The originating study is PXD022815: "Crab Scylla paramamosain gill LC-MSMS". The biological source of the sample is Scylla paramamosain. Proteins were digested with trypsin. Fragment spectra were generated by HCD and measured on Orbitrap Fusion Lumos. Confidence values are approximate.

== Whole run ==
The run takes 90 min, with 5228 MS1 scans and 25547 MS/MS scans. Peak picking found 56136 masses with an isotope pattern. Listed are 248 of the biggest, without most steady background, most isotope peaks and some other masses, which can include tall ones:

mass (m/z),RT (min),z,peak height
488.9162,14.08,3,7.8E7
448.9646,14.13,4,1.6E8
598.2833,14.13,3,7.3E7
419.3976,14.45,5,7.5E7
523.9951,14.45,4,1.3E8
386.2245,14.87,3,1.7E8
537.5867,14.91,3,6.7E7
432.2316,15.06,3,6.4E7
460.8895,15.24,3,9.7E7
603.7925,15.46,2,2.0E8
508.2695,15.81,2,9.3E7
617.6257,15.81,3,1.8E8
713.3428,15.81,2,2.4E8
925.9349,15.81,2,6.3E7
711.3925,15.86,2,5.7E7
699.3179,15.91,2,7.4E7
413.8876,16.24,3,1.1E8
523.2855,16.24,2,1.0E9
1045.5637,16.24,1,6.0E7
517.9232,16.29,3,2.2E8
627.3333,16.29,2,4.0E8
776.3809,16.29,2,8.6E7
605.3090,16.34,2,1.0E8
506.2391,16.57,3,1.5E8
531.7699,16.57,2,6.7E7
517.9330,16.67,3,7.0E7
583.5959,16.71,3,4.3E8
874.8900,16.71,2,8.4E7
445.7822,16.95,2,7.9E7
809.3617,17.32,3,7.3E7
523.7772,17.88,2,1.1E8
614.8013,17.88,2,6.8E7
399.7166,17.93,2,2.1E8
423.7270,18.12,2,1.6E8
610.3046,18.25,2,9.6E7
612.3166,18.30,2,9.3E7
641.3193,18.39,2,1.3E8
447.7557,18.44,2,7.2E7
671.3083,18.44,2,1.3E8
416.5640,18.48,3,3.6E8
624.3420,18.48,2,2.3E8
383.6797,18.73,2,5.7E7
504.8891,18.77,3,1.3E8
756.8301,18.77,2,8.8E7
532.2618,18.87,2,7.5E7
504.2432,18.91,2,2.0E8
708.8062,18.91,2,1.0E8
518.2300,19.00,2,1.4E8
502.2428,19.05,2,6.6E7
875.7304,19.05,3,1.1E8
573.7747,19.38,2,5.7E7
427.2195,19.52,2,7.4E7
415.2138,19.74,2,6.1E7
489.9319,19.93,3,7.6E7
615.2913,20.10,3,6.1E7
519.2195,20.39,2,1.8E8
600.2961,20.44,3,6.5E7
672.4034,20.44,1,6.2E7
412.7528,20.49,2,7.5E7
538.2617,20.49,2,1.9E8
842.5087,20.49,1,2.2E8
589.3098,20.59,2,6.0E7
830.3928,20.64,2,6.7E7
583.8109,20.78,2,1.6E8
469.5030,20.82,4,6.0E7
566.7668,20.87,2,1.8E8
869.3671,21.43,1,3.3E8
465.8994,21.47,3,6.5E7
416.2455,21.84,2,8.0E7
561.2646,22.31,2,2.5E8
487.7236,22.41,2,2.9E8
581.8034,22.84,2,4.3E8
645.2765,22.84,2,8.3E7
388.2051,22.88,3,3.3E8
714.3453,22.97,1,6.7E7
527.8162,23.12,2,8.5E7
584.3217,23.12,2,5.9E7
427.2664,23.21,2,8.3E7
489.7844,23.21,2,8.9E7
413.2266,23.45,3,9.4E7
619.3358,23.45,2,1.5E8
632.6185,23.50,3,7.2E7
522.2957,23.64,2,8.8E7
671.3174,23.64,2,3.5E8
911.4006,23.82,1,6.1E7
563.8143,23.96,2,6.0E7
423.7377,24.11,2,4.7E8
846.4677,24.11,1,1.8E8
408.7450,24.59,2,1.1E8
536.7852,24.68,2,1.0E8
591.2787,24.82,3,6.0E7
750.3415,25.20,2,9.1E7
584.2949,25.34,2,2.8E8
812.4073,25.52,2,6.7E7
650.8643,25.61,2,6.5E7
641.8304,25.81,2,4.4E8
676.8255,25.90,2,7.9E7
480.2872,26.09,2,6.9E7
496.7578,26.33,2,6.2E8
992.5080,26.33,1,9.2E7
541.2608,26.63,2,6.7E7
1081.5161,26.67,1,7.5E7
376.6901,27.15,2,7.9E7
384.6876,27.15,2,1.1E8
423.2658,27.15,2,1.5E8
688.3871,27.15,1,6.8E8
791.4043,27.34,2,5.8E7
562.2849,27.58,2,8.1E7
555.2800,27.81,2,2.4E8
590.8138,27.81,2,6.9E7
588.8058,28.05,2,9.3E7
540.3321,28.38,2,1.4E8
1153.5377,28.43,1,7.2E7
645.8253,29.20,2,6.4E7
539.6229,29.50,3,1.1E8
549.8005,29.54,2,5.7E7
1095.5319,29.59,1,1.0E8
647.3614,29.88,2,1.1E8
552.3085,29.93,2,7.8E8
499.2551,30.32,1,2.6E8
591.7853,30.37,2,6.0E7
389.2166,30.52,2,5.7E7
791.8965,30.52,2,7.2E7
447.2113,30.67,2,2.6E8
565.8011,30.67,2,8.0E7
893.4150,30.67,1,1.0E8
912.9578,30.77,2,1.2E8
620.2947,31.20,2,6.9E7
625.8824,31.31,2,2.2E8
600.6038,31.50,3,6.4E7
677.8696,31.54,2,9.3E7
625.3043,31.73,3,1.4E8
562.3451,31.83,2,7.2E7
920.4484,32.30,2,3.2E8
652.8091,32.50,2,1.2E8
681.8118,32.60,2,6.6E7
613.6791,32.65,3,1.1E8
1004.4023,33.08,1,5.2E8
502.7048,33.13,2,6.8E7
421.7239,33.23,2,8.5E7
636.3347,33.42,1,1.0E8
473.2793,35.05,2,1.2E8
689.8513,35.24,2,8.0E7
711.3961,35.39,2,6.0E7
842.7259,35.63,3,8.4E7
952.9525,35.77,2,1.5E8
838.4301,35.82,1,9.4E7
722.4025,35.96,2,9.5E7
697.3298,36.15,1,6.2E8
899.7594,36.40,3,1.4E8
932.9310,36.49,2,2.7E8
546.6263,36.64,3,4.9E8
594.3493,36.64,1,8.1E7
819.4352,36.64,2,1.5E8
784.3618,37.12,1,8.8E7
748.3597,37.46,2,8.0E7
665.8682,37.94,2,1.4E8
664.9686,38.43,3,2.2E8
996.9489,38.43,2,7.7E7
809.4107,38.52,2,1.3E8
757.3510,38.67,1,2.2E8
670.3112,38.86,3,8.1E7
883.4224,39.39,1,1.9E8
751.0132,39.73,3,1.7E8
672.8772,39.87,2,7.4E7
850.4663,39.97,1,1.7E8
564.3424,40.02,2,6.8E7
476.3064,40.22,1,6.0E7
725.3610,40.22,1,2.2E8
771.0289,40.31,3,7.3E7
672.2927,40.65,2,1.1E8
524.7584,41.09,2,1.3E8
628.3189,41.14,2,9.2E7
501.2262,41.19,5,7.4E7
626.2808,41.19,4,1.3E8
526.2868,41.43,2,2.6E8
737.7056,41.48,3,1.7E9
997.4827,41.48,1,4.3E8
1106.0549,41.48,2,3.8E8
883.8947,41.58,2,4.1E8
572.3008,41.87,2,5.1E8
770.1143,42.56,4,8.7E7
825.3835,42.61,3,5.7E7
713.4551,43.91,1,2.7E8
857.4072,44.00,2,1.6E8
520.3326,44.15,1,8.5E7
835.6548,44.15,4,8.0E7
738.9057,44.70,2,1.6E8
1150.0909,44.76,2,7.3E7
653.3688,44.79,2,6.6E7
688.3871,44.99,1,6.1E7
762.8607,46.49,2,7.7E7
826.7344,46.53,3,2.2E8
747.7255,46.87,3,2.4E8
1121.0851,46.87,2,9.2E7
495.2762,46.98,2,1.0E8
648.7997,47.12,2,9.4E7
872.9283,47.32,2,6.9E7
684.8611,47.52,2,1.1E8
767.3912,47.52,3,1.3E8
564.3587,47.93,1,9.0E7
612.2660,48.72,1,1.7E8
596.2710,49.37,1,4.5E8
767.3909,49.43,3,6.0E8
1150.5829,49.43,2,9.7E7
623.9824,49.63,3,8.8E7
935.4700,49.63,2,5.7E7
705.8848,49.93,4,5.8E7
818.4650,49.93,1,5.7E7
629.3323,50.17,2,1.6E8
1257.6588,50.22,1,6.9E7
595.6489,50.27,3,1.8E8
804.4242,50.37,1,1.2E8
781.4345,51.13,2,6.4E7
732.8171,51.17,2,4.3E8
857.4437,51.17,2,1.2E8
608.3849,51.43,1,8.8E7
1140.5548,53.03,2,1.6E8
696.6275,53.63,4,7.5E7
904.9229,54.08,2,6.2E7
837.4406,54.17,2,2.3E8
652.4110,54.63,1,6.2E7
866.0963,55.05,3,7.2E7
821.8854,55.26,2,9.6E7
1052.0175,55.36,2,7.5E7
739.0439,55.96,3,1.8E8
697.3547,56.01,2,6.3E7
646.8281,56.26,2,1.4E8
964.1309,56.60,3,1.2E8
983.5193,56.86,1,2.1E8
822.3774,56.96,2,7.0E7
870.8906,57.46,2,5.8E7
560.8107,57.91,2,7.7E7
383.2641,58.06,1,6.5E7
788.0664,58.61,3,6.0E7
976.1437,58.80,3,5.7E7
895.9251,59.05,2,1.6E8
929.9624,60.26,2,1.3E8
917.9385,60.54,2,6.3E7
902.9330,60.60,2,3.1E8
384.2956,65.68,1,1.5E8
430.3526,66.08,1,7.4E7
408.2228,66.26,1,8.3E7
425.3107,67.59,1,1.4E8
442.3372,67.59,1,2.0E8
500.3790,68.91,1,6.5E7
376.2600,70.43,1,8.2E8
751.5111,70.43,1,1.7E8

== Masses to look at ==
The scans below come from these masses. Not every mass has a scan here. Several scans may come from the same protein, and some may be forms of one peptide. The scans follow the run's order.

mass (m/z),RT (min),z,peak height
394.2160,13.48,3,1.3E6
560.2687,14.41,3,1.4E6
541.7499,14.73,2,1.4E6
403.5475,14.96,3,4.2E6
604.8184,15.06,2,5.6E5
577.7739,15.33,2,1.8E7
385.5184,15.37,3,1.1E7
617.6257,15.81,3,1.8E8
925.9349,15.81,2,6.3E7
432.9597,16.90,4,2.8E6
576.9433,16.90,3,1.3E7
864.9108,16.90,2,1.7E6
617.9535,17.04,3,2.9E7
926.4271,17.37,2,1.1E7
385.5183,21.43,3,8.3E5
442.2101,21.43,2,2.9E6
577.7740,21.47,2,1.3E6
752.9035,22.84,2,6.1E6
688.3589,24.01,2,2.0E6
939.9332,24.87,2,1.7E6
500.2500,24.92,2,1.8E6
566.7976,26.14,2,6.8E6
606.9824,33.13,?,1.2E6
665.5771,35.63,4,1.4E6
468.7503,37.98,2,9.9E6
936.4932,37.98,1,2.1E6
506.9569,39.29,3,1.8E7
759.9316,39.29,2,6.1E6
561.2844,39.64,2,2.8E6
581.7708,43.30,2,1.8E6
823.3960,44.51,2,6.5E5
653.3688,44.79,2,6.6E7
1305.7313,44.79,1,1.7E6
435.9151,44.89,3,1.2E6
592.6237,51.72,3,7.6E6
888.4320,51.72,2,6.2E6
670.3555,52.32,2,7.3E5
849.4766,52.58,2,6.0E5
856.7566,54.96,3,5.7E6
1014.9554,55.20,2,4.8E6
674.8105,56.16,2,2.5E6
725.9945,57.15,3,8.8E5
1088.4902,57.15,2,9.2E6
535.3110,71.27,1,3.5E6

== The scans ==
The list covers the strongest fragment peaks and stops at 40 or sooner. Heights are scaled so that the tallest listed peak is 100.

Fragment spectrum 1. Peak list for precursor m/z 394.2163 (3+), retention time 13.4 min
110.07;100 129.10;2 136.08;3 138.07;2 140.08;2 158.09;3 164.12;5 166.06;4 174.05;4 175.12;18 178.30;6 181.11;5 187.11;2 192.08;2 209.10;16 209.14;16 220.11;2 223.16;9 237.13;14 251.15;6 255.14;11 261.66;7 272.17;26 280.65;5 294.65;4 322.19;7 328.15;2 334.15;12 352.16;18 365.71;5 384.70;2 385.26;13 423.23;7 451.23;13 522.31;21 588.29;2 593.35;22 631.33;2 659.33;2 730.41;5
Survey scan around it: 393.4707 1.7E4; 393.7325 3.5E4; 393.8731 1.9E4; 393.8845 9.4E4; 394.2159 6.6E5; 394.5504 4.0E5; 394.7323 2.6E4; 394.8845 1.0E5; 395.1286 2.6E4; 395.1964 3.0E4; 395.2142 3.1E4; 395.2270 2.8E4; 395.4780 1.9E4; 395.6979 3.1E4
Likeliest peptide: HVDVHAHIPR
Match probability: 99%
Competing matches: -
Identified fragments: 110.07 imm. H, 158.09 y1-NH3, 175.12 y1, 181.11 internal-HA-CO, 209.10 internal-HA, 209.14 a2, 223.16 internal-HI-CO, 237.13 b2, 251.15 internal-HI, 255.14 y2-NH3, 261.66 y4++, 272.17 y2, 294.65 b5++, 322.19 internal-AHI, 334.15 b3-H2O, 352.16 b3, 365.71 y6++, 385.26 y3, 423.23 a4, 451.23 b4, 522.31 y4, 588.29 b5, 593.35 y5, 631.33 a6, 659.33 b6, 730.41 y6

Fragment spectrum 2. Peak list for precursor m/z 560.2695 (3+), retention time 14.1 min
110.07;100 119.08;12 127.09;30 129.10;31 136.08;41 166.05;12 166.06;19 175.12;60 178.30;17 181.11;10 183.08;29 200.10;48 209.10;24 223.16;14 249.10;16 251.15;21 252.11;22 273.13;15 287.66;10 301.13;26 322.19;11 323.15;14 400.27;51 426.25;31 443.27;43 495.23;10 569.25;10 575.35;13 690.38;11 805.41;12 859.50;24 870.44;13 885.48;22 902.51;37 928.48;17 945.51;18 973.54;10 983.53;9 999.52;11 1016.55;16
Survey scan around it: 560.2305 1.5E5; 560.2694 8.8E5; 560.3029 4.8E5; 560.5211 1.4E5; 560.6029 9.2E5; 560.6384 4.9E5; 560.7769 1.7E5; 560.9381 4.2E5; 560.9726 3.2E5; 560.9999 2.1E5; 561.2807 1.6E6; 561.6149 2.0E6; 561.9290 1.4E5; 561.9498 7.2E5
Likeliest peptide: IHYHADHDDTVSIR
Match probability: 90%
Competing matches: -
Identified fragments: 110.07 imm. H, 136.08 imm. Y, 175.12 y1, 223.16 a2, 251.15 b2, 575.35 y5, 690.38 y6, 805.41 y7

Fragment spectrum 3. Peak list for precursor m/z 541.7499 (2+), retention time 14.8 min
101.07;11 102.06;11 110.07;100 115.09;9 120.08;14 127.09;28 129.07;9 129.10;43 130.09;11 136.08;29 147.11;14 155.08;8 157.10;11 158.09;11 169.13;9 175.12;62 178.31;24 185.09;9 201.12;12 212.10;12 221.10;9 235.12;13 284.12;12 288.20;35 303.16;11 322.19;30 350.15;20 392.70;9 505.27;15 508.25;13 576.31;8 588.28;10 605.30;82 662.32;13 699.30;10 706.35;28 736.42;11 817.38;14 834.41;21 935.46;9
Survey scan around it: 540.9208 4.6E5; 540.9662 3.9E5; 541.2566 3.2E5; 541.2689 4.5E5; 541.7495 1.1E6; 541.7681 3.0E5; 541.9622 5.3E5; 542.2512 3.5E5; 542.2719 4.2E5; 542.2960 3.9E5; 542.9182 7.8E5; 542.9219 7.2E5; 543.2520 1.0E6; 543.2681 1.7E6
Likeliest peptide: M[Oxidation]TQTPGEFR
Match probability: 99%
Competing matches: -
Identified fragments: 101.07 imm. Q, 102.06 imm. E, 120.08 imm. F, 158.09 y1-NH3, 175.12 y1, 185.09 b2-CH4SO, 221.10 a2, 284.12 internal-PGE, 303.16 y5++, 322.19 y2, 508.25 y4, 588.28 y5-NH3, 605.30 y5, 706.35 y6, 817.38 y7-NH3, 834.41 y7, 935.46 y8

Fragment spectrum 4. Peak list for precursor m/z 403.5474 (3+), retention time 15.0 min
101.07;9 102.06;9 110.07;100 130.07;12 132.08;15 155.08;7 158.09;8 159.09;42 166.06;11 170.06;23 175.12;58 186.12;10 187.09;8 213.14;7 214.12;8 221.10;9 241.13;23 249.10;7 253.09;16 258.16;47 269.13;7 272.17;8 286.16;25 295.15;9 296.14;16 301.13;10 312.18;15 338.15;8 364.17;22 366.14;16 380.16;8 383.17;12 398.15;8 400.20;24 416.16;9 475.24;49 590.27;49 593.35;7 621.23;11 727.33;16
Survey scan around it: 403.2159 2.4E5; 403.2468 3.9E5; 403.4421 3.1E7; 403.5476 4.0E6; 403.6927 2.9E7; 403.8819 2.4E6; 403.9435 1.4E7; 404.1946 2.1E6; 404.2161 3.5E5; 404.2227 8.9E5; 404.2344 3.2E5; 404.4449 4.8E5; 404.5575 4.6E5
Relative to scan 1, this peptide measures about 27.99 Da heavier. The peaks in common include that scan's y1, y2 and y5. Moved by the same mass: that scan's b3 to 380.16.
Likeliest peptide: [Formyl]-HVDVHAHIPR
Match probability: 85%
Competing matches: -
Identified fragments: 110.07 imm. H, 158.09 y1-NH3, 166.06 b1, 175.12 y1, 272.17 y2, 380.16 b3, 593.35 y5

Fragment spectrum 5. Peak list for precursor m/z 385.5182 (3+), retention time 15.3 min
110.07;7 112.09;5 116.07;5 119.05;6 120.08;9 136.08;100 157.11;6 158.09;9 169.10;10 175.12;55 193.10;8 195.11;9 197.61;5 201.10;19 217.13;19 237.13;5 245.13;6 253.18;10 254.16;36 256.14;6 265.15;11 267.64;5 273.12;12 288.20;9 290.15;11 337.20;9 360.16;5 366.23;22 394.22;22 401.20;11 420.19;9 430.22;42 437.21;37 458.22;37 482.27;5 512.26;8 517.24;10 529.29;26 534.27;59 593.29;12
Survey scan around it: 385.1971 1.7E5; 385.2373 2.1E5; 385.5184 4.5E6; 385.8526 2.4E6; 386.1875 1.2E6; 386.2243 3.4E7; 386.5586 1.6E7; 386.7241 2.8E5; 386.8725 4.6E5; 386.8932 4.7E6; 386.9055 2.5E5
Likeliest peptide: RPM[Oxidation]GYPFDR
Match probability: 99%
Competing matches: -
Identified fragments: 112.09 imm. R-NH3, 120.08 imm. F, 136.08 imm. Y, 157.11 y1-H2O, 158.09 y1-NH3, 175.12 y1, 201.10 b3++, 217.13 internal-PF-CO, 237.13 b2-NH3, 245.13 internal-PF, 254.16 b2, 267.64 y4++, 273.12 y2-NH3, 290.15 y2, 337.20 b3-CH4SO, 360.16 internal-PFD, 394.22 b4-CH4SO, 401.20 b3, 420.19 y3-NH3, 430.22 a4, 437.21 y3, 458.22 b4, 517.24 y4-NH3, 534.27 y4

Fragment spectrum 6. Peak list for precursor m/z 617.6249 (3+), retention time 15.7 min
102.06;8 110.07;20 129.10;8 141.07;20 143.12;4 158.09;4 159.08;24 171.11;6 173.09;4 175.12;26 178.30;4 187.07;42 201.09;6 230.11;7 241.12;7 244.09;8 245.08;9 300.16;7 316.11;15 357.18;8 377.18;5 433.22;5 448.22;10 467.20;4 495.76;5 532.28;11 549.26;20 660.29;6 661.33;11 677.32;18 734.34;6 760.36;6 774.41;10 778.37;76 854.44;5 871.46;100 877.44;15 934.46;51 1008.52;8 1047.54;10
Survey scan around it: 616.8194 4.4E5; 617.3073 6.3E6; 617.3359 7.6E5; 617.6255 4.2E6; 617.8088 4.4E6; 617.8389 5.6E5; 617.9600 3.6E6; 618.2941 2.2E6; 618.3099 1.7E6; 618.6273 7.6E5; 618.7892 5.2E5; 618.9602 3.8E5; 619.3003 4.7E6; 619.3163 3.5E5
Likeliest peptide: ADEAVENNHPLEVNSGR
Match probability: 99%
Competing matches: -
Identified fragments: 102.06 imm. E, 110.07 imm. H, 143.12 internal-AV-CO, 158.09 y1-NH3, 159.08 a2, 171.11 internal-AV, 173.09 internal-EA-CO, 175.12 y1, 187.07 b2, 201.09 internal-EA, 244.09 internal-EN, 245.08 internal-DE, 316.11 b3, 433.22 y4, 495.76 y9-H2O++, 532.28 y5, 660.29 b12++, 661.33 y6, 774.41 y7, 854.44 y8-NH3, 871.46 y8, 1008.52 y9
Probably co-isolated: GELGVTQTASDR, 2+, precursor 617.31. Ions: 300.16 b3, 357.18 b4, 377.18 y3, 448.22 y4, 549.26 y5, 677.32 y6, 778.37 y7, 877.44 y8, 934.46 y9, 1047.54 y10

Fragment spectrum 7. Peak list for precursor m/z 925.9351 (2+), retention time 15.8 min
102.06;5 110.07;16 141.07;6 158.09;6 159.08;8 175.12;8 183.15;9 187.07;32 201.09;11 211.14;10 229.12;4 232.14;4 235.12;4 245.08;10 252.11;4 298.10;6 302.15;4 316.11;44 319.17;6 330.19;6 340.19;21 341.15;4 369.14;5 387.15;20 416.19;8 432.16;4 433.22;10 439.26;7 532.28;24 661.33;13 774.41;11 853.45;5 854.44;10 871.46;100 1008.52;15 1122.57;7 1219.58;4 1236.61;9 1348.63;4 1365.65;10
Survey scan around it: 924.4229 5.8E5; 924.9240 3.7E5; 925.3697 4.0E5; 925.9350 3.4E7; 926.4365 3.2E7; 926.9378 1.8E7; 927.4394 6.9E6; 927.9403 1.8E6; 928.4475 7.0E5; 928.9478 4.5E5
The same neutral mass as scan 6, at another charge and at about the same time. Recurring here: scan 6's b3, y1, y4, y5, y6, y7, y8 and y9.
Likeliest peptide: ADEAVENNHPLEVNSGR
Match probability: 99%
Competing matches: -
Identified fragments: 102.06 imm. E, 110.07 imm. H, 158.09 y1-NH3, 159.08 a2, 175.12 y1, 183.15 internal-PL-CO, 187.07 b2, 201.09 internal-EA, 211.14 internal-PL, 229.12 internal-VE, 232.14 y2, 235.12 internal-HP, 245.08 internal-DE, 252.11 internal-NH, 298.10 b3-H2O, 302.15 y3-NH3, 316.11 b3, 319.17 y3, 340.19 internal-PLE, 369.14 b4-H2O, 387.15 b4, 416.19 y4-NH3, 433.22 y4, 439.26 internal-PLEV, 532.28 y5, 661.33 y6, 774.41 y7, 853.45 y8-H2O, 854.44 y8-NH3, 871.46 y8, 1008.52 y9, 1122.57 y10, 1219.58 y11-NH3, 1236.61 y11, 1348.63 y12-NH3, 1365.65 y12

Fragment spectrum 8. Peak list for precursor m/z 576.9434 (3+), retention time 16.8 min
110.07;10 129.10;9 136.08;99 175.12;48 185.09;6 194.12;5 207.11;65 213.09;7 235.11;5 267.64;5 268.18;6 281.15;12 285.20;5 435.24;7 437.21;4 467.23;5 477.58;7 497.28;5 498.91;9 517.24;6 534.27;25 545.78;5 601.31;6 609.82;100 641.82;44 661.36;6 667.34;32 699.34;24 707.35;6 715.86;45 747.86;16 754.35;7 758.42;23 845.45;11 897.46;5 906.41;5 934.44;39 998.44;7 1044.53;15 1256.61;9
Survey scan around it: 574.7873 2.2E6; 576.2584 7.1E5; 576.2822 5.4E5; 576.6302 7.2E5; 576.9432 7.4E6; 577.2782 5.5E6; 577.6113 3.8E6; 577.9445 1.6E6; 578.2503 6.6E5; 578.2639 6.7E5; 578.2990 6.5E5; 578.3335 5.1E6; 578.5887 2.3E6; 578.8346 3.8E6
Against scan 5, the neutral mass is about 574.28 Da heavier. The peaks in common include scan 5's y1, y3, y4 and y4++.
Likeliest peptide: AYPDKRPM[Oxidation]GYPFDR
Match probability: 99%
Competing matches: -
Identified fragments: 136.08 imm. Y, 175.12 y1, 185.09 internal-PD-CO, 207.11 a2, 213.09 internal-PD, 235.11 b2, 267.64 y4++, 285.20 internal-KR, 437.21 y3, 497.28 internal-PDKR, 498.91 y12+++, 517.24 y4-NH3, 534.27 y4, 609.82 y10-CH4SO++, 641.82 y10++, 667.34 y11-CH4SO++, 699.34 y11++, 715.86 y12-CH4SO++, 747.86 y12++, 754.35 y6, 934.44 y8-CH4SO, 998.44 y8

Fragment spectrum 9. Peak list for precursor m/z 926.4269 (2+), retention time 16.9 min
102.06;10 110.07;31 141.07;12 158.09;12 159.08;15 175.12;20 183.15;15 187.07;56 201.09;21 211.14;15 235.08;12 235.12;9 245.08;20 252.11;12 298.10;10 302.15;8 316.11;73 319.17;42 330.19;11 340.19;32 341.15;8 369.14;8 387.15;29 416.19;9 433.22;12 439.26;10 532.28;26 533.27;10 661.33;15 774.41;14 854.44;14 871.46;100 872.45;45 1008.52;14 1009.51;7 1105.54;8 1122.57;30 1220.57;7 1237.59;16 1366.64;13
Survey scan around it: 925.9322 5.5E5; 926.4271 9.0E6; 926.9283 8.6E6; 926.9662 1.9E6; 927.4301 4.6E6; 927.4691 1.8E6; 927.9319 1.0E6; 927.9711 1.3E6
Compared with scan 7, this peptide measures about 0.98 Da heavier. Shared peaks include that scan's y3, y4, y5, y6, y7, y8, y9 and y10. Shifted by that mass: that scan's y11 to 1237.59, y12 to 1366.64.
Likeliest peptide: ADEAVEN[Deamidated]NHPLEVNSGR
Match probability: 98%
Competing matches: -
Identified fragments: 102.06 imm. E, 110.07 imm. H, 158.09 y1-NH3, 159.08 a2, 175.12 y1, 183.15 internal-PL-CO, 187.07 b2, 201.09 internal-EA, 211.14 internal-PL, 235.12 internal-HP, 245.08 internal-DE, 252.11 internal-NH, 298.10 b3-H2O, 302.15 y3-NH3, 316.11 b3, 319.17 y3, 340.19 internal-PLE, 369.14 b4-H2O, 387.15 b4, 416.19 y4-NH3, 433.22 y4, 439.26 internal-PLEV, 532.28 y5, 661.33 y6, 774.41 y7, 854.44 y8-NH3, 871.46 y8, 1008.52 y9, 1105.54 y10-NH3, 1122.57 y10, 1220.57 y11-NH3, 1237.59 y11, 1366.64 y12

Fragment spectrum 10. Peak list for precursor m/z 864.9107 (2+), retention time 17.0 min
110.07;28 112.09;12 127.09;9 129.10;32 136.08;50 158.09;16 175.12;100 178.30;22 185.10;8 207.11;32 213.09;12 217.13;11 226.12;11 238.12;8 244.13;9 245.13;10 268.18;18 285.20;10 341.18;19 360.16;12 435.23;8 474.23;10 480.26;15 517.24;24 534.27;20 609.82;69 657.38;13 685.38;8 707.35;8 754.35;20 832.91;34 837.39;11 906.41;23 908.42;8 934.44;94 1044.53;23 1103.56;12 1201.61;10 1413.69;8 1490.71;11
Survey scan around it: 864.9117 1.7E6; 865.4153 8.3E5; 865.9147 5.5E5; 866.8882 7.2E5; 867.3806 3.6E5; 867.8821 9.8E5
Same neutral mass as scan 8, in a different charge state and at about the same time. Shared peaks include that scan's y1, y4 and y6.
Likeliest peptide: AYPDKRPM[Oxidation]GYPFDR
Match probability: 60%
Competing matches: -
Identified fragments: 112.09 imm. R-NH3, 136.08 imm. Y, 158.09 y1-NH3, 175.12 y1, 207.11 a2, 341.18 internal-PDK, 360.16 internal-PFD, 517.24 y4-NH3, 534.27 y4, 754.35 y6, 832.91 precursor-CH4SO++, 837.39 y7-CH4SO, 934.44 y8-CH4SO, 1490.71 b13-CH4SO

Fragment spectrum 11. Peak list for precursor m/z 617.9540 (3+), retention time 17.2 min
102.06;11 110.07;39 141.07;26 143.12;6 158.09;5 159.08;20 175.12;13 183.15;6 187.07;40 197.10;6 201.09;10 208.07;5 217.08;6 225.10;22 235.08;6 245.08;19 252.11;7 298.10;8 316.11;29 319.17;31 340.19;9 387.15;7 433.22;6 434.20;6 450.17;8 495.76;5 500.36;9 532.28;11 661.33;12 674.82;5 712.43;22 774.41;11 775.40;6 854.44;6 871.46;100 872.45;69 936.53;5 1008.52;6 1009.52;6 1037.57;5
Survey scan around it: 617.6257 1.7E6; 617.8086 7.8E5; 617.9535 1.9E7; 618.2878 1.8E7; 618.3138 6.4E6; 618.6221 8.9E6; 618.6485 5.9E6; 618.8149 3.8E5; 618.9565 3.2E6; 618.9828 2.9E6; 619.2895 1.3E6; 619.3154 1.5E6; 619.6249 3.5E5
The same neutral mass as scan 9, at another charge and at about the same time. Recurring here: that scan's y1, y3, y4, y5, y6, y7, y8 and y9.
Likeliest peptide: ADEAVEN[Deamidated]NHPLEVNSGR
Match probability: 50%
Competing matches: ADEAVENN[Deamidated]HPLEVNSGR [40%]
Identified fragments for the leading candidate: 102.06 imm. E, 110.07 imm. H, 158.09 y1-NH3, 159.08 a2, 175.12 y1, 187.07 b2, 201.09 internal-EA, 217.08 internal-DE-CO, 245.08 internal-DE, 252.11 internal-NH, 298.10 b3-H2O, 316.11 b3, 319.17 y3, 340.19 internal-PLE, 387.15 b4, 433.22 y4, 495.76 y9-H2O++, 532.28 y5, 661.33 y6, 674.82 y12-H2O++, 774.41 y7, 854.44 y8-NH3, 871.46 y8, 1008.52 y9

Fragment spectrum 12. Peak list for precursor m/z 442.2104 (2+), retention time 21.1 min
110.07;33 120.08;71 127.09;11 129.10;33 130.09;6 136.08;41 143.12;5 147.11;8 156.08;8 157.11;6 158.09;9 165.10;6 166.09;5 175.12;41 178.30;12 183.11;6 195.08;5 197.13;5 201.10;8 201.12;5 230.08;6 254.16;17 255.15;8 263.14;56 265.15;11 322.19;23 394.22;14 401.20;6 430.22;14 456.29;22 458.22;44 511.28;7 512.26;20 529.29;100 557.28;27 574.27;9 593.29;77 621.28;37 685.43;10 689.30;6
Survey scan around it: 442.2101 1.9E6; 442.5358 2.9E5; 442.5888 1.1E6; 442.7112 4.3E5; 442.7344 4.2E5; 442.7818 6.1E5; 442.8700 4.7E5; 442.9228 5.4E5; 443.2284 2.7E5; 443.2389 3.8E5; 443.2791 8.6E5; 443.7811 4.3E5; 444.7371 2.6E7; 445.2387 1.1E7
Compared with scan 5, this peptide measures about 271.13 Da lighter. The peaks in common include scan 5's b2, b3 and b4. Moved by the same mass: scan 5's y3 to 166.09 (y1 here), y4 to 263.14 (y2 here).
Likeliest peptide: RPM[Oxidation]GYPF
Match probability: 98%
Competing matches: -
Identified fragments: 120.08 imm. F, 136.08 imm. Y, 166.09 y1, 254.16 b2, 263.14 y2, 394.22 b4-CH4SO, 401.20 b3, 430.22 a4, 458.22 b4, 557.28 b5-CH4SO, 593.29 a5, 621.28 b5

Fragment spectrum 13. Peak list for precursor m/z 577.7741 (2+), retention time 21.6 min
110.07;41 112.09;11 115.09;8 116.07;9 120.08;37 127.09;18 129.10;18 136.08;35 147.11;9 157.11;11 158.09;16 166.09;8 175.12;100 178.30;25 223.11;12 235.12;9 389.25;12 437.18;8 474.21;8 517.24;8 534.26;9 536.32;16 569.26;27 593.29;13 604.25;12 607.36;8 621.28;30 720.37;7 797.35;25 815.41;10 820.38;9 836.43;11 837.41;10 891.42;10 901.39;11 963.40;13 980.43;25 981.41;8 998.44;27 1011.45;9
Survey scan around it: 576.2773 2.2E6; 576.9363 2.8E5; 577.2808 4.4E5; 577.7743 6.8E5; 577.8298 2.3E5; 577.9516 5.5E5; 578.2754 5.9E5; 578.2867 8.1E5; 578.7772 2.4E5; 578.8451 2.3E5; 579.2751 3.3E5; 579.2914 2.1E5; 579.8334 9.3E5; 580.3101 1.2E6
Relative to scan 8, this peptide measures about 574.27 Da lighter. Shared peaks include scan 8's y1, y4 and y8.
Likeliest peptide: RPM[Oxidation]GYPFDR
Match probability: 99%
Competing matches: -
Identified fragments: 112.09 imm. R-NH3, 120.08 imm. F, 136.08 imm. Y, 157.11 y1-H2O, 158.09 y1-NH3, 175.12 y1, 517.24 y4-NH3, 534.26 y4, 569.26 precursor-NH3++, 593.29 a5, 604.25 b5-NH3, 621.28 b5, 901.39 y7, 963.40 b8-NH3, 980.43 b8, 981.41 y8-NH3, 998.44 y8

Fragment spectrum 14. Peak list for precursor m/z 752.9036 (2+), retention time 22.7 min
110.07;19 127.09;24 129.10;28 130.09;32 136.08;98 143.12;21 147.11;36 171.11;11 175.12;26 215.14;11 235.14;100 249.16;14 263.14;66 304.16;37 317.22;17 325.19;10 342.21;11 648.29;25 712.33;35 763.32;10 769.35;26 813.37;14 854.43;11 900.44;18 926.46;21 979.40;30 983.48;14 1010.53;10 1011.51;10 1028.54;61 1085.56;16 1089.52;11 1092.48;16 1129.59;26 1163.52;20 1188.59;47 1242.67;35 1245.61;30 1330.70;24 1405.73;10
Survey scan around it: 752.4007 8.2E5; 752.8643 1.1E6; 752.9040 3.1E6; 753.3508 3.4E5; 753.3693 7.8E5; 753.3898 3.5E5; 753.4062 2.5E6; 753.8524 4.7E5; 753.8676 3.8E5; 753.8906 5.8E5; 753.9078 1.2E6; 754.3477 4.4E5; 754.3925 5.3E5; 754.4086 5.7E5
Likeliest peptide: VYLTPVRDEN[Deamidated]GIK
Match probability: 98%
Competing matches: -
Identified fragments: 129.10 y1-H2O, 130.09 y1-NH3, 136.08 imm. Y, 143.12 internal-GI-CO, 147.11 y1, 171.11 internal-GI, 215.14 internal-LT, 235.14 a2, 263.14 b2, 317.22 y3, 712.33 internal-PVRDEN[Deamidated], 1010.53 y9-H2O, 1011.51 y9-NH3, 1028.54 y9, 1129.59 y10, 1188.59 b10, 1242.67 y11, 1245.61 b11, 1405.73 y12

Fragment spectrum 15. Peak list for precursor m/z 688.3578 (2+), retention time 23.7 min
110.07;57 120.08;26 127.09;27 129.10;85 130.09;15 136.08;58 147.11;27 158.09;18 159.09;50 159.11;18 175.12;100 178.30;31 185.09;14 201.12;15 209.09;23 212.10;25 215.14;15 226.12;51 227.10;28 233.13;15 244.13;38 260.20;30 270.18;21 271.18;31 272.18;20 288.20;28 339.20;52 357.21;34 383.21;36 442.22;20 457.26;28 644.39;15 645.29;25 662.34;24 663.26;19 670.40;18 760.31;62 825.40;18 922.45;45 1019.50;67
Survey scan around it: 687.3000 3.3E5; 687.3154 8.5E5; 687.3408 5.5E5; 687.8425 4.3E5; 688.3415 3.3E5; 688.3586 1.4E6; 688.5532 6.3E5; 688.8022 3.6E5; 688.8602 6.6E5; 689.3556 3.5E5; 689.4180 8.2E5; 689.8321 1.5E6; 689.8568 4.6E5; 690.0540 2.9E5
Likeliest peptide: DKLPPYTADDLK
Match probability: 99%
Competing matches: -
Identified fragments: 129.10 y1-H2O, 130.09 y1-NH3, 136.08 imm. Y, 147.11 y1, 226.12 b2-H2O, 227.10 b2-NH3, 244.13 b2, 260.20 y2, 339.20 b3-H2O, 357.21 b3, 645.29 internal-PPYTAD, 662.34 y6, 663.26 internal-PYTADD, 825.40 y7, 922.45 y8, 1019.50 y9

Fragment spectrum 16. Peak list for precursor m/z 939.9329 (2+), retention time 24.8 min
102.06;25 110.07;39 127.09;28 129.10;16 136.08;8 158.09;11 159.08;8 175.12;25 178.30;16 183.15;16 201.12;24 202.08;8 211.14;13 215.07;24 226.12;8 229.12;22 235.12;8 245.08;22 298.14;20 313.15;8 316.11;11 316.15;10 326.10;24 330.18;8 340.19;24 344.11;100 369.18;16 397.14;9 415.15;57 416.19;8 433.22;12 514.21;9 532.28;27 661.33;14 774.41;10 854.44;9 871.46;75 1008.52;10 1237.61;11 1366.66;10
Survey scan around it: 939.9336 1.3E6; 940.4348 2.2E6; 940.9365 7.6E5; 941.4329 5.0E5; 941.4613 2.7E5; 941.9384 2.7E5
Compared with scan 7, this peptide measures about 28.00 Da heavier. The peaks in common include that scan's y1, y4, y5, y6, y7, y8 and y9. Shifted by that mass: scan 7's b2 to 215.07, b3 to 344.11, b4 to 415.15.
Likeliest peptide: [Formyl]-ADEAVENNHPLEVNSGR
Match probability: 90%
Competing matches: -
Identified fragments: 102.06 imm. E, 110.07 imm. H, 158.09 y1-NH3, 175.12 y1, 183.15 internal-PL-CO, 201.12 internal-VE-CO, 202.08 internal-NS, 211.14 internal-PL, 215.07 b2, 229.12 internal-VE, 235.12 internal-HP, 245.08 internal-DE, 316.11 a3, 326.10 b3-H2O, 340.19 internal-PLE, 344.11 b3, 397.14 b4-H2O, 415.15 b4, 416.19 y4-NH3, 433.22 y4, 514.21 b5, 532.28 y5, 661.33 y6, 774.41 y7, 854.44 y8-NH3, 871.46 y8, 1008.52 y9

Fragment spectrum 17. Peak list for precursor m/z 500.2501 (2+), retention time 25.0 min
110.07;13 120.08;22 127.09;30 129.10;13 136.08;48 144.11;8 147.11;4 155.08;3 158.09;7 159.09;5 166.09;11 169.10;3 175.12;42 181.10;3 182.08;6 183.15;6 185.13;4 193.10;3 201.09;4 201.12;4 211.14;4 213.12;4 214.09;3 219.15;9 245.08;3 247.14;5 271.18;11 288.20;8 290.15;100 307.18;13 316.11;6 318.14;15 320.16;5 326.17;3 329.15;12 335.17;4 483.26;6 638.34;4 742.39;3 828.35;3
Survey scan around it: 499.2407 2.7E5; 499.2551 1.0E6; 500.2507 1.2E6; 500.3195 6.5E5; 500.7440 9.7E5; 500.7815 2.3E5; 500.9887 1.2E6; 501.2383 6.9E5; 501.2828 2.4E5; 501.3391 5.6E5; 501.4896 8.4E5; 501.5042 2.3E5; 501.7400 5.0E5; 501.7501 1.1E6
Likeliest peptide: no reliable match

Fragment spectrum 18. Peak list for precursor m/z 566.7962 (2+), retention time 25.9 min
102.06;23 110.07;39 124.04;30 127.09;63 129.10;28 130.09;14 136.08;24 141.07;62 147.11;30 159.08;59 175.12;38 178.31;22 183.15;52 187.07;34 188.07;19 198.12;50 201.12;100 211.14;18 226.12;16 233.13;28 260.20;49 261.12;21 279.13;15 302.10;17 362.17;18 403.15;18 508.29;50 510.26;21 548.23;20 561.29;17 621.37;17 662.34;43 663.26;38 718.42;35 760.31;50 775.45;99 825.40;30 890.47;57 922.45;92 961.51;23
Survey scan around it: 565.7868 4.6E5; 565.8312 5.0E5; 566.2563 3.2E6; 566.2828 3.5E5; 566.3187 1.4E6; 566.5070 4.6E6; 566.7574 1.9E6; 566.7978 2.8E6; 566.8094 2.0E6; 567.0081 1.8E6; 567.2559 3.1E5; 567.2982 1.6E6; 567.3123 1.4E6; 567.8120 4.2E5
Against scan 15, the neutral mass is about 243.12 Da lighter. Shared peaks include scan 15's y1, y2, y6, y7 and y8.
Likeliest peptide: LPPYTADDLK
Match probability: 99%
Competing matches: -
Identified fragments: 129.10 y1-H2O, 130.09 y1-NH3, 136.08 imm. Y, 147.11 y1, 183.15 a2, 211.14 b2, 260.20 y2, 302.10 internal-ADD, 362.17 internal-PYT, 403.15 internal-TADD, 510.26 y9++, 548.23 internal-PYTAD, 561.29 y5, 662.34 y6, 663.26 internal-PYTADD, 825.40 y7, 922.45 y8

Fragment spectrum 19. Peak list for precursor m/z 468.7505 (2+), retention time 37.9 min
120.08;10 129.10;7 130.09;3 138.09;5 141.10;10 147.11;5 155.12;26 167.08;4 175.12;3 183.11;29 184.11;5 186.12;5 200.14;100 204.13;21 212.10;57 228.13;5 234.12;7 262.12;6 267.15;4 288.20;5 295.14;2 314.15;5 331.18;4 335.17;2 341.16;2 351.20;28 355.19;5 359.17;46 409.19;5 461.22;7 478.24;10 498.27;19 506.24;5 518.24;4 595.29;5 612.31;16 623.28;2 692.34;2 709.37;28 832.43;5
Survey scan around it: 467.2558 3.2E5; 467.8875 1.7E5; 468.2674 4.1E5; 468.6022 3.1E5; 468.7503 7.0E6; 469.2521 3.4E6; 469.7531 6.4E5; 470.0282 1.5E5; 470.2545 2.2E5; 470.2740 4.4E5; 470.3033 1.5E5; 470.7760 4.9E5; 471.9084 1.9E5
Likeliest peptide: NLPNFFGK
Match probability: 99%
Competing matches: -
Identified fragments: 120.08 imm. F, 129.10 y1-H2O, 130.09 y1-NH3, 147.11 y1, 184.11 internal-PN-CO, 186.12 y2-H2O, 200.14 a2, 204.13 y2, 212.10 internal-PN, 228.13 b2, 234.12 internal-NF-CO, 262.12 internal-NF, 267.15 internal-FF-CO, 295.14 internal-FF, 351.20 y3, 355.19 y6++, 359.17 internal-PNF, 409.19 internal-NFF, 498.27 y4, 506.24 internal-PNFF, 595.29 y5-NH3, 612.31 y5, 692.34 y6-NH3, 709.37 y6

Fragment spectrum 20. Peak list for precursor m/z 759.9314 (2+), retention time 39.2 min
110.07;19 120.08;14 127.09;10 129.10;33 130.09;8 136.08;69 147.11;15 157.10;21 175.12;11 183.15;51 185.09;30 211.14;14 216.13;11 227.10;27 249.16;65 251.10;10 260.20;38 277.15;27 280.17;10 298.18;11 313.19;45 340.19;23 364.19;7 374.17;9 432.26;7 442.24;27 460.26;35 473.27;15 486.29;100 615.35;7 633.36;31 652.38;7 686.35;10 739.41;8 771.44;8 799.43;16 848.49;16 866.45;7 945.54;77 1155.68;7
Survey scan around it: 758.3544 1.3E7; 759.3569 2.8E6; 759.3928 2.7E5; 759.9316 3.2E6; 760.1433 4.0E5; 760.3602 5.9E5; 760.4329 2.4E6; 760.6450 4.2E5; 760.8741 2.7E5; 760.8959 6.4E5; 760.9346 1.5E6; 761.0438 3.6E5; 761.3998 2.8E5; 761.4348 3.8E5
Likeliest peptide: IYSPIPSKFPELK
Match probability: 99%
Competing matches: -
Identified fragments: 120.08 imm. F, 129.10 y1-H2O, 130.09 y1-NH3, 136.08 imm. Y, 147.11 y1, 157.10 internal-SP-CO, 183.15 internal-PI-CO, 185.09 internal-SP, 211.14 internal-PI, 216.13 internal-SK, 227.10 internal-PE, 249.16 a2, 251.10 internal-YS, 260.20 y2, 277.15 b2, 280.17 internal-SPI-H2O, 298.18 internal-SPI, 313.19 internal-PSK, 340.19 internal-PEL, 364.19 b3, 374.17 internal-FPE, 460.26 internal-PSKF, 473.27 y8++, 486.29 y4, 615.35 y5-H2O, 633.36 y5, 686.35 internal-PSKFPE, 848.49 y7, 945.54 y8, 1155.68 y10

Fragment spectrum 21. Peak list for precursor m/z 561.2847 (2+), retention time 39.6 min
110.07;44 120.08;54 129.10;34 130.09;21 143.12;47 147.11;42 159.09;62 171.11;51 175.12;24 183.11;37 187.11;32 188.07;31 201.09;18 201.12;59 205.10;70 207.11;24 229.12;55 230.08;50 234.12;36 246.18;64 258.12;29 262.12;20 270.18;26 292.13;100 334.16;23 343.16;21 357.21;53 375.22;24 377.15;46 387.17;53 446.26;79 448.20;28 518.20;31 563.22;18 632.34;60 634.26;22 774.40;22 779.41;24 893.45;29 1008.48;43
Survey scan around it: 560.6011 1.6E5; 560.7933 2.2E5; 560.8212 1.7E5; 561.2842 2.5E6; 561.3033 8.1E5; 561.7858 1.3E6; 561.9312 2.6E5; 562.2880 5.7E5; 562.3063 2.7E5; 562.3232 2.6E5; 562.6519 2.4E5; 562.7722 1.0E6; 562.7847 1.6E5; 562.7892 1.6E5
Likeliest peptide: IDNFWAEVK
Match probability: 99%
Competing matches: -
Identified fragments: 120.08 imm. F, 129.10 y1-H2O, 130.09 y1-NH3, 147.11 y1, 159.09 imm. W, 201.09 internal-AE, 201.12 a2, 229.12 b2, 230.08 internal-DN, 234.12 internal-NF-CO, 246.18 y2, 258.12 internal-WA, 262.12 internal-NF, 334.16 internal-FW, 343.16 b3, 357.21 y3-H2O, 375.22 y3, 377.15 internal-DNF, 387.17 internal-WAE, 446.26 y4, 448.20 internal-NFW, 563.22 internal-DNFW, 632.34 y5, 779.41 y6, 893.45 y7, 1008.48 y8

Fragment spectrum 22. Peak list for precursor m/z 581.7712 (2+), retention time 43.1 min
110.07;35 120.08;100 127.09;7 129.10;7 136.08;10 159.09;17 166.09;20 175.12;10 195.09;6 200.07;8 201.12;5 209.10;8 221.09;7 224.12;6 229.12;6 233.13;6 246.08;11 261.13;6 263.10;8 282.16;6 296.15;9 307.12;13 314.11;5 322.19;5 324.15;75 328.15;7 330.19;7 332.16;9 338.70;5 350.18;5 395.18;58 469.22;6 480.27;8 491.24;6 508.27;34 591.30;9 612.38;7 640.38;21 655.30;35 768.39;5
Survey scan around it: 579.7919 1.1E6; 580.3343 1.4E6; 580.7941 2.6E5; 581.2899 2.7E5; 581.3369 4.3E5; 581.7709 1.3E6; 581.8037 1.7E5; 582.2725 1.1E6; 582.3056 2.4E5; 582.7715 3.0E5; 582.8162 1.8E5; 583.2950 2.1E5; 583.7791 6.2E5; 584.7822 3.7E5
Likeliest peptide: WHAIM[Oxidation]IDNF
Match probability: 99%
Competing matches: -
Identified fragments: 110.07 imm. H, 120.08 imm. F, 159.09 imm. W, 166.09 y1, 201.12 internal-ID-CO, 209.10 internal-HA, 229.12 internal-ID, 233.13 internal-IM[Oxidation]-CO, 261.13 internal-IM[Oxidation], 263.10 y2-NH3, 296.15 a2, 322.19 internal-HAI, 324.15 b2, 328.15 b5++, 332.16 internal-AIM[Oxidation], 395.18 b3, 469.22 internal-HAIM[Oxidation], 480.27 a4, 508.27 b4, 591.30 b5-CH4SO, 655.30 b5, 768.39 b6

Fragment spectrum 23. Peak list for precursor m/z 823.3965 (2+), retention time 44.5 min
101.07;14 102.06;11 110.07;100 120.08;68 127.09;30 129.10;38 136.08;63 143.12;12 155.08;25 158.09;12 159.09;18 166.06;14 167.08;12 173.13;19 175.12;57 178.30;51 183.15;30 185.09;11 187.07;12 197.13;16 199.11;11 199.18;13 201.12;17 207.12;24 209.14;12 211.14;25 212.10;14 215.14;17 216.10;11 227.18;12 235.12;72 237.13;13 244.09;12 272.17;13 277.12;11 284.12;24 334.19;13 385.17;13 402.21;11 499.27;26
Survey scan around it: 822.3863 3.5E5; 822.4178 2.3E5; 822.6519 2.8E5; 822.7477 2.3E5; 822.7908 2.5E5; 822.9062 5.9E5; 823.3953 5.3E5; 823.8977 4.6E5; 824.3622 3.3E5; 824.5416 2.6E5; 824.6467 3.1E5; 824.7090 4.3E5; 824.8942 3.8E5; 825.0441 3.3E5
Likeliest peptide: IPGETNFEASTPHVF
Match probability: 50%
Competing matches: -
Identified fragments: 102.06 imm. E, 110.07 imm. H, 120.08 imm. F, 183.15 a2, 211.14 b2, 284.12 internal-PGE, 334.19 internal-PHV, 385.17 internal-PGET, 402.21 y3, 499.27 y4

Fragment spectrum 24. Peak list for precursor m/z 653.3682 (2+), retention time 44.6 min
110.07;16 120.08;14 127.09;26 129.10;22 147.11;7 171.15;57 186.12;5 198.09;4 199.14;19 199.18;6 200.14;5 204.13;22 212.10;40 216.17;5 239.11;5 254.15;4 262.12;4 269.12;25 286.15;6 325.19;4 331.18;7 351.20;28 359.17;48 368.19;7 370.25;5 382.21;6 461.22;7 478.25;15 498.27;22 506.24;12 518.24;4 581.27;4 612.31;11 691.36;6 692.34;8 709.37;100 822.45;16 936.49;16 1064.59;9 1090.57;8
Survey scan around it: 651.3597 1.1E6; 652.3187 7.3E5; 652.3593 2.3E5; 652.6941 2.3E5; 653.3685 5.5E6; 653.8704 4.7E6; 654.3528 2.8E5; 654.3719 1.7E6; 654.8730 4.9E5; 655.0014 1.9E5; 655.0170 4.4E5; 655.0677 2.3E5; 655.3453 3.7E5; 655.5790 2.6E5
Compared with scan 19, this peptide measures about 369.24 Da heavier. Recurring here: scan 19's y1, y2, y3, y4, y5 and y6.
Likeliest peptide: VVK[Carbamyl]NLPNFFGK
Match probability: 90%
Competing matches: -
Identified fragments: 120.08 imm. F, 129.10 y1-H2O, 147.11 y1, 171.15 a2, 186.12 y2-H2O, 199.14 b2, 204.13 y2, 212.10 internal-PN, 262.12 internal-NF, 286.15 internal-K[Carbamyl]N, 325.19 internal-NLP, 351.20 y3, 359.17 internal-PNF, 370.25 b3, 498.27 y4, 506.24 internal-PNFF, 612.31 y5, 692.34 y6-NH3, 709.37 y6, 822.45 y7, 936.49 y8, 1090.57 y9-NH3

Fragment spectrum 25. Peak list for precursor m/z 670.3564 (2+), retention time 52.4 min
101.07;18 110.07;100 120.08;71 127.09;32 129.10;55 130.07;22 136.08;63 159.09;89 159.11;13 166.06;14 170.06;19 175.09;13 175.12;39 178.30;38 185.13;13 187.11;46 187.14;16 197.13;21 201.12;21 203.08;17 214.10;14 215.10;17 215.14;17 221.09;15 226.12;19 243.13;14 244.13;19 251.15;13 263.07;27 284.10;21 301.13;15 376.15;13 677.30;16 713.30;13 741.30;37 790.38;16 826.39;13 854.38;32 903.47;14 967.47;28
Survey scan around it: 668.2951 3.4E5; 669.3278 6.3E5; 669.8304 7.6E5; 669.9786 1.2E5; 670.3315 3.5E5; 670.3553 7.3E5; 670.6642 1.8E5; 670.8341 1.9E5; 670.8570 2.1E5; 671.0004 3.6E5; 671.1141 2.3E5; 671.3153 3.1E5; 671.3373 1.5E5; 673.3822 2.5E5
Likeliest peptide: DVM[Oxidation]QNHLLQIL
Match probability: 30%
Competing matches: -
Identified fragments: 101.07 imm. Q, 110.07 imm. H, 187.11 a2, 215.10 b2, 677.30 b6-CH4SO, 713.30 a6, 741.30 b6, 790.38 b7-CH4SO, 826.39 a7, 854.38 b7, 903.47 b8-CH4SO, 967.47 b8

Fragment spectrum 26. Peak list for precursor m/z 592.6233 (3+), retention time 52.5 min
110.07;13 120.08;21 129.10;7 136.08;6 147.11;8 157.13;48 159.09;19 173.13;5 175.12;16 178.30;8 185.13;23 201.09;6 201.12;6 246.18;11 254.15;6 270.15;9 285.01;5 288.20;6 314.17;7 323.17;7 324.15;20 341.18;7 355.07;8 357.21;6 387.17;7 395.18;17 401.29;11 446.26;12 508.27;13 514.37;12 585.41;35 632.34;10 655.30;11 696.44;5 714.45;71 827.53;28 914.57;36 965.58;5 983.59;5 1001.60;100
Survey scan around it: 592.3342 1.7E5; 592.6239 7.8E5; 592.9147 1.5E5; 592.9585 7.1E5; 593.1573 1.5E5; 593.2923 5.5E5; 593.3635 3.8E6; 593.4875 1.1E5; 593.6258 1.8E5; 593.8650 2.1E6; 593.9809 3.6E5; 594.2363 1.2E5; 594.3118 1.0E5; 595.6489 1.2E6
Compared with scan 22, the neutral mass is about 613.32 Da heavier. Shared peaks include scan 22's b2, b3, b4 and b5.
Likeliest peptide: WHAIM[Oxidation]IDNFWAEVK
Match probability: 99%
Competing matches: -
Identified fragments: 110.07 imm. H, 120.08 imm. F, 129.10 y1-H2O, 147.11 y1, 159.09 imm. W, 246.18 y2, 324.15 b2, 357.21 y3-H2O, 387.17 internal-WAE, 395.18 b3, 446.26 y4, 508.27 b4, 632.34 y5, 655.30 b5
Probably co-isolated: ALSSIEAILIR, 2+, precursor 593.36. Ions: 175.12 y1, 185.13 b2, 288.20 y2, 401.29 y3, 514.37 y4, 585.41 y5, 714.45 y6, 827.53 y7, 914.57 y8, 1001.60 y9

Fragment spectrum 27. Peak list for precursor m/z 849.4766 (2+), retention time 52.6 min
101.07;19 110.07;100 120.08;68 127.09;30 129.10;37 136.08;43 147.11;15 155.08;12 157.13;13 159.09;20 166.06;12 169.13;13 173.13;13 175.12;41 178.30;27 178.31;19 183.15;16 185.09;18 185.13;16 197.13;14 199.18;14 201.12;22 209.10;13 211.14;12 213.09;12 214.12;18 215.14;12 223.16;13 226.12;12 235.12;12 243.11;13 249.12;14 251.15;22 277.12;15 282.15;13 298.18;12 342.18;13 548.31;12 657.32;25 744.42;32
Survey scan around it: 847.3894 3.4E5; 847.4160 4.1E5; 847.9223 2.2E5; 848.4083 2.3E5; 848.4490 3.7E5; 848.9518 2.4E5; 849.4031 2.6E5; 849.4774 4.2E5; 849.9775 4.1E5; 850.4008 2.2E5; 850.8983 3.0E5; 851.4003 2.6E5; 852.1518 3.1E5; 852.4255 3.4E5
Likeliest peptide: LALPPSVFEPVTSNVK
Match probability: 55%
Competing matches: -
Identified fragments: 120.08 imm. F, 129.10 y1-H2O, 147.11 y1, 157.13 a2, 185.13 b2, 548.31 y5, 744.42 y7

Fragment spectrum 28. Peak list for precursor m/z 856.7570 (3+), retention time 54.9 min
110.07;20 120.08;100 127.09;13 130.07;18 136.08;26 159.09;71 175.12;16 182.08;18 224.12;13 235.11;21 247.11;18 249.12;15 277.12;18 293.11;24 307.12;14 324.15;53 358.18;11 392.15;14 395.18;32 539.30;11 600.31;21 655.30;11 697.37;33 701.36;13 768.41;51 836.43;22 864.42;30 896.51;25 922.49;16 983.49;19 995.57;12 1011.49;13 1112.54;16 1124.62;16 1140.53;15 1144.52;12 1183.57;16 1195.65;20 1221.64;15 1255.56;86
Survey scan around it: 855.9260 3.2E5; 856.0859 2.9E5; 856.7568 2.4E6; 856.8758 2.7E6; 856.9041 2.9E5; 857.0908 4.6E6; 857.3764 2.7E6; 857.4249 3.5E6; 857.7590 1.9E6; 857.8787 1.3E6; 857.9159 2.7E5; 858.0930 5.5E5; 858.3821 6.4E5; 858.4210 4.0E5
Likeliest peptide: unidentified

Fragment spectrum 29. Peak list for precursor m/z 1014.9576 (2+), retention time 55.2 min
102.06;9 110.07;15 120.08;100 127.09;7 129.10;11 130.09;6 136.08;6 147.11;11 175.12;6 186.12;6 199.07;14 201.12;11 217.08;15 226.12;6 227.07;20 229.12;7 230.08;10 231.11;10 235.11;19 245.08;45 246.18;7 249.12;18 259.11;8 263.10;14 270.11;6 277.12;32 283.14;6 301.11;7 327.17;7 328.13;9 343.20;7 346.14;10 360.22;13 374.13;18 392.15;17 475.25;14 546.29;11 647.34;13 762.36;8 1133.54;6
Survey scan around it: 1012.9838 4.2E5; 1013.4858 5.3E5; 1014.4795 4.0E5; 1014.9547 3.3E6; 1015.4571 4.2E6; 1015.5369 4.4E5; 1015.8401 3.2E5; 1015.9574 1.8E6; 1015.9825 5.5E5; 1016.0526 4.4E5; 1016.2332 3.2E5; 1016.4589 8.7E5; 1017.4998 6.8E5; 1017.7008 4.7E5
Likeliest peptide: EDFEFDLGNSLDTADNVK
Match probability: 99%
Competing matches: -
Identified fragments: 102.06 a1, 120.08 imm. F, 129.10 y1-H2O, 130.09 y1-NH3, 147.11 y1, 201.12 internal-SL, 217.08 a2, 227.07 b2-H2O, 229.12 internal-DL, 230.08 internal-DN, 235.11 internal-DF-CO, 245.08 b2, 246.18 y2, 249.12 internal-FE-CO, 259.11 internal-FE-H2O, 263.10 internal-DF, 277.12 internal-FE, 301.11 internal-ADN, 343.20 y3-NH3, 360.22 y3, 374.13 b3-H2O, 392.15 b3, 475.25 y4, 546.29 y5, 647.34 y6, 762.36 y7, 1133.54 y11

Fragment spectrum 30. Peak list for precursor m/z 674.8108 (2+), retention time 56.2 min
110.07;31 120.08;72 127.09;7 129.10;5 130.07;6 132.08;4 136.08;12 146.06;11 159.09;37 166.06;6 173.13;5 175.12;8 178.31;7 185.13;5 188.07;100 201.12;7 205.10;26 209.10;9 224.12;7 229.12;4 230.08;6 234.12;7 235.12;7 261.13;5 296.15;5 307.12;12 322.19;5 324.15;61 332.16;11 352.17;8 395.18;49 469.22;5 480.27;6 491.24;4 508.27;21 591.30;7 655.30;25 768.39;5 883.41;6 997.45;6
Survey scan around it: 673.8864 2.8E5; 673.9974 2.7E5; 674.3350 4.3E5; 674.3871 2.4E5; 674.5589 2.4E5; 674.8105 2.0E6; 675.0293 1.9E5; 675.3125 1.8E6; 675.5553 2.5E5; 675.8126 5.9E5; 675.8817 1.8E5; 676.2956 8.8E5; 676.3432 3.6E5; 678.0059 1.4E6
Against scan 22, the neutral mass is about 186.08 Da heavier. The peaks in common include scan 22's b2, b3, b4, b5 and b6. Moved by the same mass: that scan's y1 to 352.17 (y2 here).
Likeliest peptide: WHAIM[Oxidation]IDNFW
Match probability: 99%
Competing matches: -
Identified fragments: 110.07 imm. H, 120.08 imm. F, 159.09 imm. W, 185.13 internal-AI, 201.12 internal-ID-CO, 205.10 y1, 209.10 internal-HA, 229.12 internal-ID, 230.08 internal-DN, 261.13 internal-IM[Oxidation], 296.15 a2, 322.19 internal-HAI, 324.15 b2, 332.16 internal-AIM[Oxidation], 352.17 y2, 395.18 b3, 469.22 internal-HAIM[Oxidation], 480.27 a4, 508.27 b4, 591.30 b5-CH4SO, 655.30 b5, 768.39 b6, 883.41 b7, 997.45 b8

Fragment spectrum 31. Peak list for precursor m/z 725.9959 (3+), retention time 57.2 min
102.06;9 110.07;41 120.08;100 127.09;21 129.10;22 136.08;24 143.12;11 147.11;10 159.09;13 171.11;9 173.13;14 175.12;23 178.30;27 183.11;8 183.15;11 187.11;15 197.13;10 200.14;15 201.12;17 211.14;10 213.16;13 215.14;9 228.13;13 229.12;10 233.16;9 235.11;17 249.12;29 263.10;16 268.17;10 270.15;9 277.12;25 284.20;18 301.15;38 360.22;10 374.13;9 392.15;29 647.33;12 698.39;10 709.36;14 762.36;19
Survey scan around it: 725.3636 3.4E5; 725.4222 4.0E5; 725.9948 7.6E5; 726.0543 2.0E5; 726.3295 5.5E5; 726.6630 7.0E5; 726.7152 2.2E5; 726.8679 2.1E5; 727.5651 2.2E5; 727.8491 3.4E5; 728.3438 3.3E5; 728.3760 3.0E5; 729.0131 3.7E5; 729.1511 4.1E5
Relative to scan 29, the neutral mass is about 147.07 Da heavier. The peaks in common include scan 29's y1, y3, y6 and y7. Shifted by that mass: that scan's b2 to 392.15 (b3 here).
Likeliest peptide: FEDFEFDLGNSLDTADNVK
Match probability: 90%
Competing matches: -
Identified fragments: 102.06 imm. E, 120.08 imm. F, 129.10 y1-H2O, 147.11 y1, 249.12 a2, 277.12 b2, 360.22 y3, 374.13 b3-H2O, 392.15 b3, 647.33 y6, 762.36 y7

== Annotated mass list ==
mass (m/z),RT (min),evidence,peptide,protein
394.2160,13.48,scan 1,HVDVHAHIPR,Tyrosinase copper-binding domain-containing protein (A0AAW0UCQ1)
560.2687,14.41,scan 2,IHYHADHDDTVSIR,Tyrosinase copper-binding domain-containing protein (A0AAW0UCQ1)
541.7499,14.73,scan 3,M[Oxidation]TQTPGEFR,Tyrosinase copper-binding domain-containing protein (A0AAW0UCQ1)
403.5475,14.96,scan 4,[Formyl]-HVDVHAHIPR,Tyrosinase copper-binding domain-containing protein (A0AAW0UCQ1)
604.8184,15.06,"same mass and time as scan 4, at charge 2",[Formyl]-HVDVHAHIPR,Tyrosinase copper-binding domain-containing protein (A0AAW0UCQ1)
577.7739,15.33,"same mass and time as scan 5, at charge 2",RPM[Oxidation]GYPFDR,Tyrosinase copper-binding domain-containing protein (A0AAW0UCQ1)
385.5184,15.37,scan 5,RPM[Oxidation]GYPFDR,Tyrosinase copper-binding domain-containing protein (A0AAW0UCQ1)
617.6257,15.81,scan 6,ADEAVENNHPLEVNSGR,Tyrosinase copper-binding domain-containing protein (A0AAW0UCQ1)
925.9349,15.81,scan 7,ADEAVENNHPLEVNSGR,Tyrosinase copper-binding domain-containing protein (A0AAW0UCQ1)
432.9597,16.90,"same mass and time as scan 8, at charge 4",AYPDKRPM[Oxidation]GYPFDR,Tyrosinase copper-binding domain-containing protein (A0AAW0UCQ1)
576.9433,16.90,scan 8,AYPDKRPM[Oxidation]GYPFDR,Tyrosinase copper-binding domain-containing protein (A0AAW0UCQ1)
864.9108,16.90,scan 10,AYPDKRPM[Oxidation]GYPFDR (uncertain),"Tyrosinase copper-binding domain-containing protein (A0AAW0UCQ1), if the peptide is right"
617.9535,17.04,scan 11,ADEAVEN[Deamidated]NHPLEVNSGR (site uncertain),Tyrosinase copper-binding domain-containing protein (A0AAW0UCQ1)
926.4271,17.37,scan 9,ADEAVEN[Deamidated]NHPLEVNSGR,Tyrosinase copper-binding domain-containing protein (A0AAW0UCQ1)
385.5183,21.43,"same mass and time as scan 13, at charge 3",RPM[Oxidation]GYPFDR,Tyrosinase copper-binding domain-containing protein (A0AAW0UCQ1)
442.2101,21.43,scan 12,RPM[Oxidation]GYPF,Tyrosinase copper-binding domain-containing protein (A0AAW0UCQ1)
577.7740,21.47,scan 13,RPM[Oxidation]GYPFDR,Tyrosinase copper-binding domain-containing protein (A0AAW0UCQ1)
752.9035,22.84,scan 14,VYLTPVRDEN[Deamidated]GIK,Tyrosinase copper-binding domain-containing protein (A0AAW0UCQ1)
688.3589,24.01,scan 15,DKLPPYTADDLK,Tyrosinase copper-binding domain-containing protein (A0AAW0UCQ1)
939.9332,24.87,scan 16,[Formyl]-ADEAVENNHPLEVNSGR,Tyrosinase copper-binding domain-containing protein (A0AAW0UCQ1)
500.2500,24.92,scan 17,unassigned,-
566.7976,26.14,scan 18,LPPYTADDLK,Tyrosinase copper-binding domain-containing protein (A0AAW0UCQ1)
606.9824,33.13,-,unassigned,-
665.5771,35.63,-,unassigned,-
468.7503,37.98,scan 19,NLPNFFGK,Tyrosinase copper-binding domain-containing protein (A0AAW0UCQ1)
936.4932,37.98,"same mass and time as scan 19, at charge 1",NLPNFFGK,Tyrosinase copper-binding domain-containing protein (A0AAW0UCQ1)
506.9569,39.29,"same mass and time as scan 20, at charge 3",IYSPIPSKFPELK,Tyrosinase copper-binding domain-containing protein (A0AAW0UCQ1)
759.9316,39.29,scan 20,IYSPIPSKFPELK,Tyrosinase copper-binding domain-containing protein (A0AAW0UCQ1)
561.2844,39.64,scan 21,IDNFWAEVK,Tyrosinase copper-binding domain-containing protein (A0AAW0UCQ1)
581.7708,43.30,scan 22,WHAIM[Oxidation]IDNF,Tyrosinase copper-binding domain-containing protein (A0AAW0UCQ1)
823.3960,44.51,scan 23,IPGETNFEASTPHVF (only a guess),"Glucose-6-phosphate 1-dehydrogenase (A0AAW0U7V5), if the peptide is right"
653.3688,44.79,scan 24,VVK[Carbamyl]NLPNFFGK,Tyrosinase copper-binding domain-containing protein (A0AAW0UCQ1)
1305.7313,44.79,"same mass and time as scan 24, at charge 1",VVK[Carbamyl]NLPNFFGK,Tyrosinase copper-binding domain-containing protein (A0AAW0UCQ1)
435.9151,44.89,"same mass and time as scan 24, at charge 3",VVK[Carbamyl]NLPNFFGK,Tyrosinase copper-binding domain-containing protein (A0AAW0UCQ1)
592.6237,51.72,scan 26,WHAIM[Oxidation]IDNFWAEVK,Tyrosinase copper-binding domain-containing protein (A0AAW0UCQ1)
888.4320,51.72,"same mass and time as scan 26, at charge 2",WHAIM[Oxidation]IDNFWAEVK,Tyrosinase copper-binding domain-containing protein (A0AAW0UCQ1)
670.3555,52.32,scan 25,DVM[Oxidation]QNHLLQIL (only a guess),"Glucose-6-phosphate 1-dehydrogenase (A0AAW0U7V5), if the peptide is right"
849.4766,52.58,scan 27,LALPPSVFEPVTSNVK (uncertain),"Glucose-6-phosphate 1-dehydrogenase (A0AAW0U7V5), if the peptide is right"
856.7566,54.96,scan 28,unassigned,-
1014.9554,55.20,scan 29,EDFEFDLGNSLDTADNVK,Tyrosinase copper-binding domain-containing protein (A0AAW0UCQ1)
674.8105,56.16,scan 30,WHAIM[Oxidation]IDNFW,Tyrosinase copper-binding domain-containing protein (A0AAW0UCQ1)
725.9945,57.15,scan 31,FEDFEFDLGNSLDTADNVK,Tyrosinase copper-binding domain-containing protein (A0AAW0UCQ1)
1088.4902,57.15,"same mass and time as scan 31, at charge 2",FEDFEFDLGNSLDTADNVK,Tyrosinase copper-binding domain-containing protein (A0AAW0UCQ1)
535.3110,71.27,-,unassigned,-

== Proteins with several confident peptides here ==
- Scans 1, 2, 3, 4, 5, 6, 7, 8, 9, 11, 12, 13, 14, 15, 16, 18, 19, 20, 21, 22, 24, 26, 29, 30 and 31: 19 peptides of Tyrosinase copper-binding domain-containing protein (O3P69_004987, A0AAW0UCQ1). These scans cover residues 35-47, 175-183, 409-420, 438-466, 476-502, 510-523, 553-569, 624-637 and 644-654 of its 664 residues. Scan 10 may belong here too.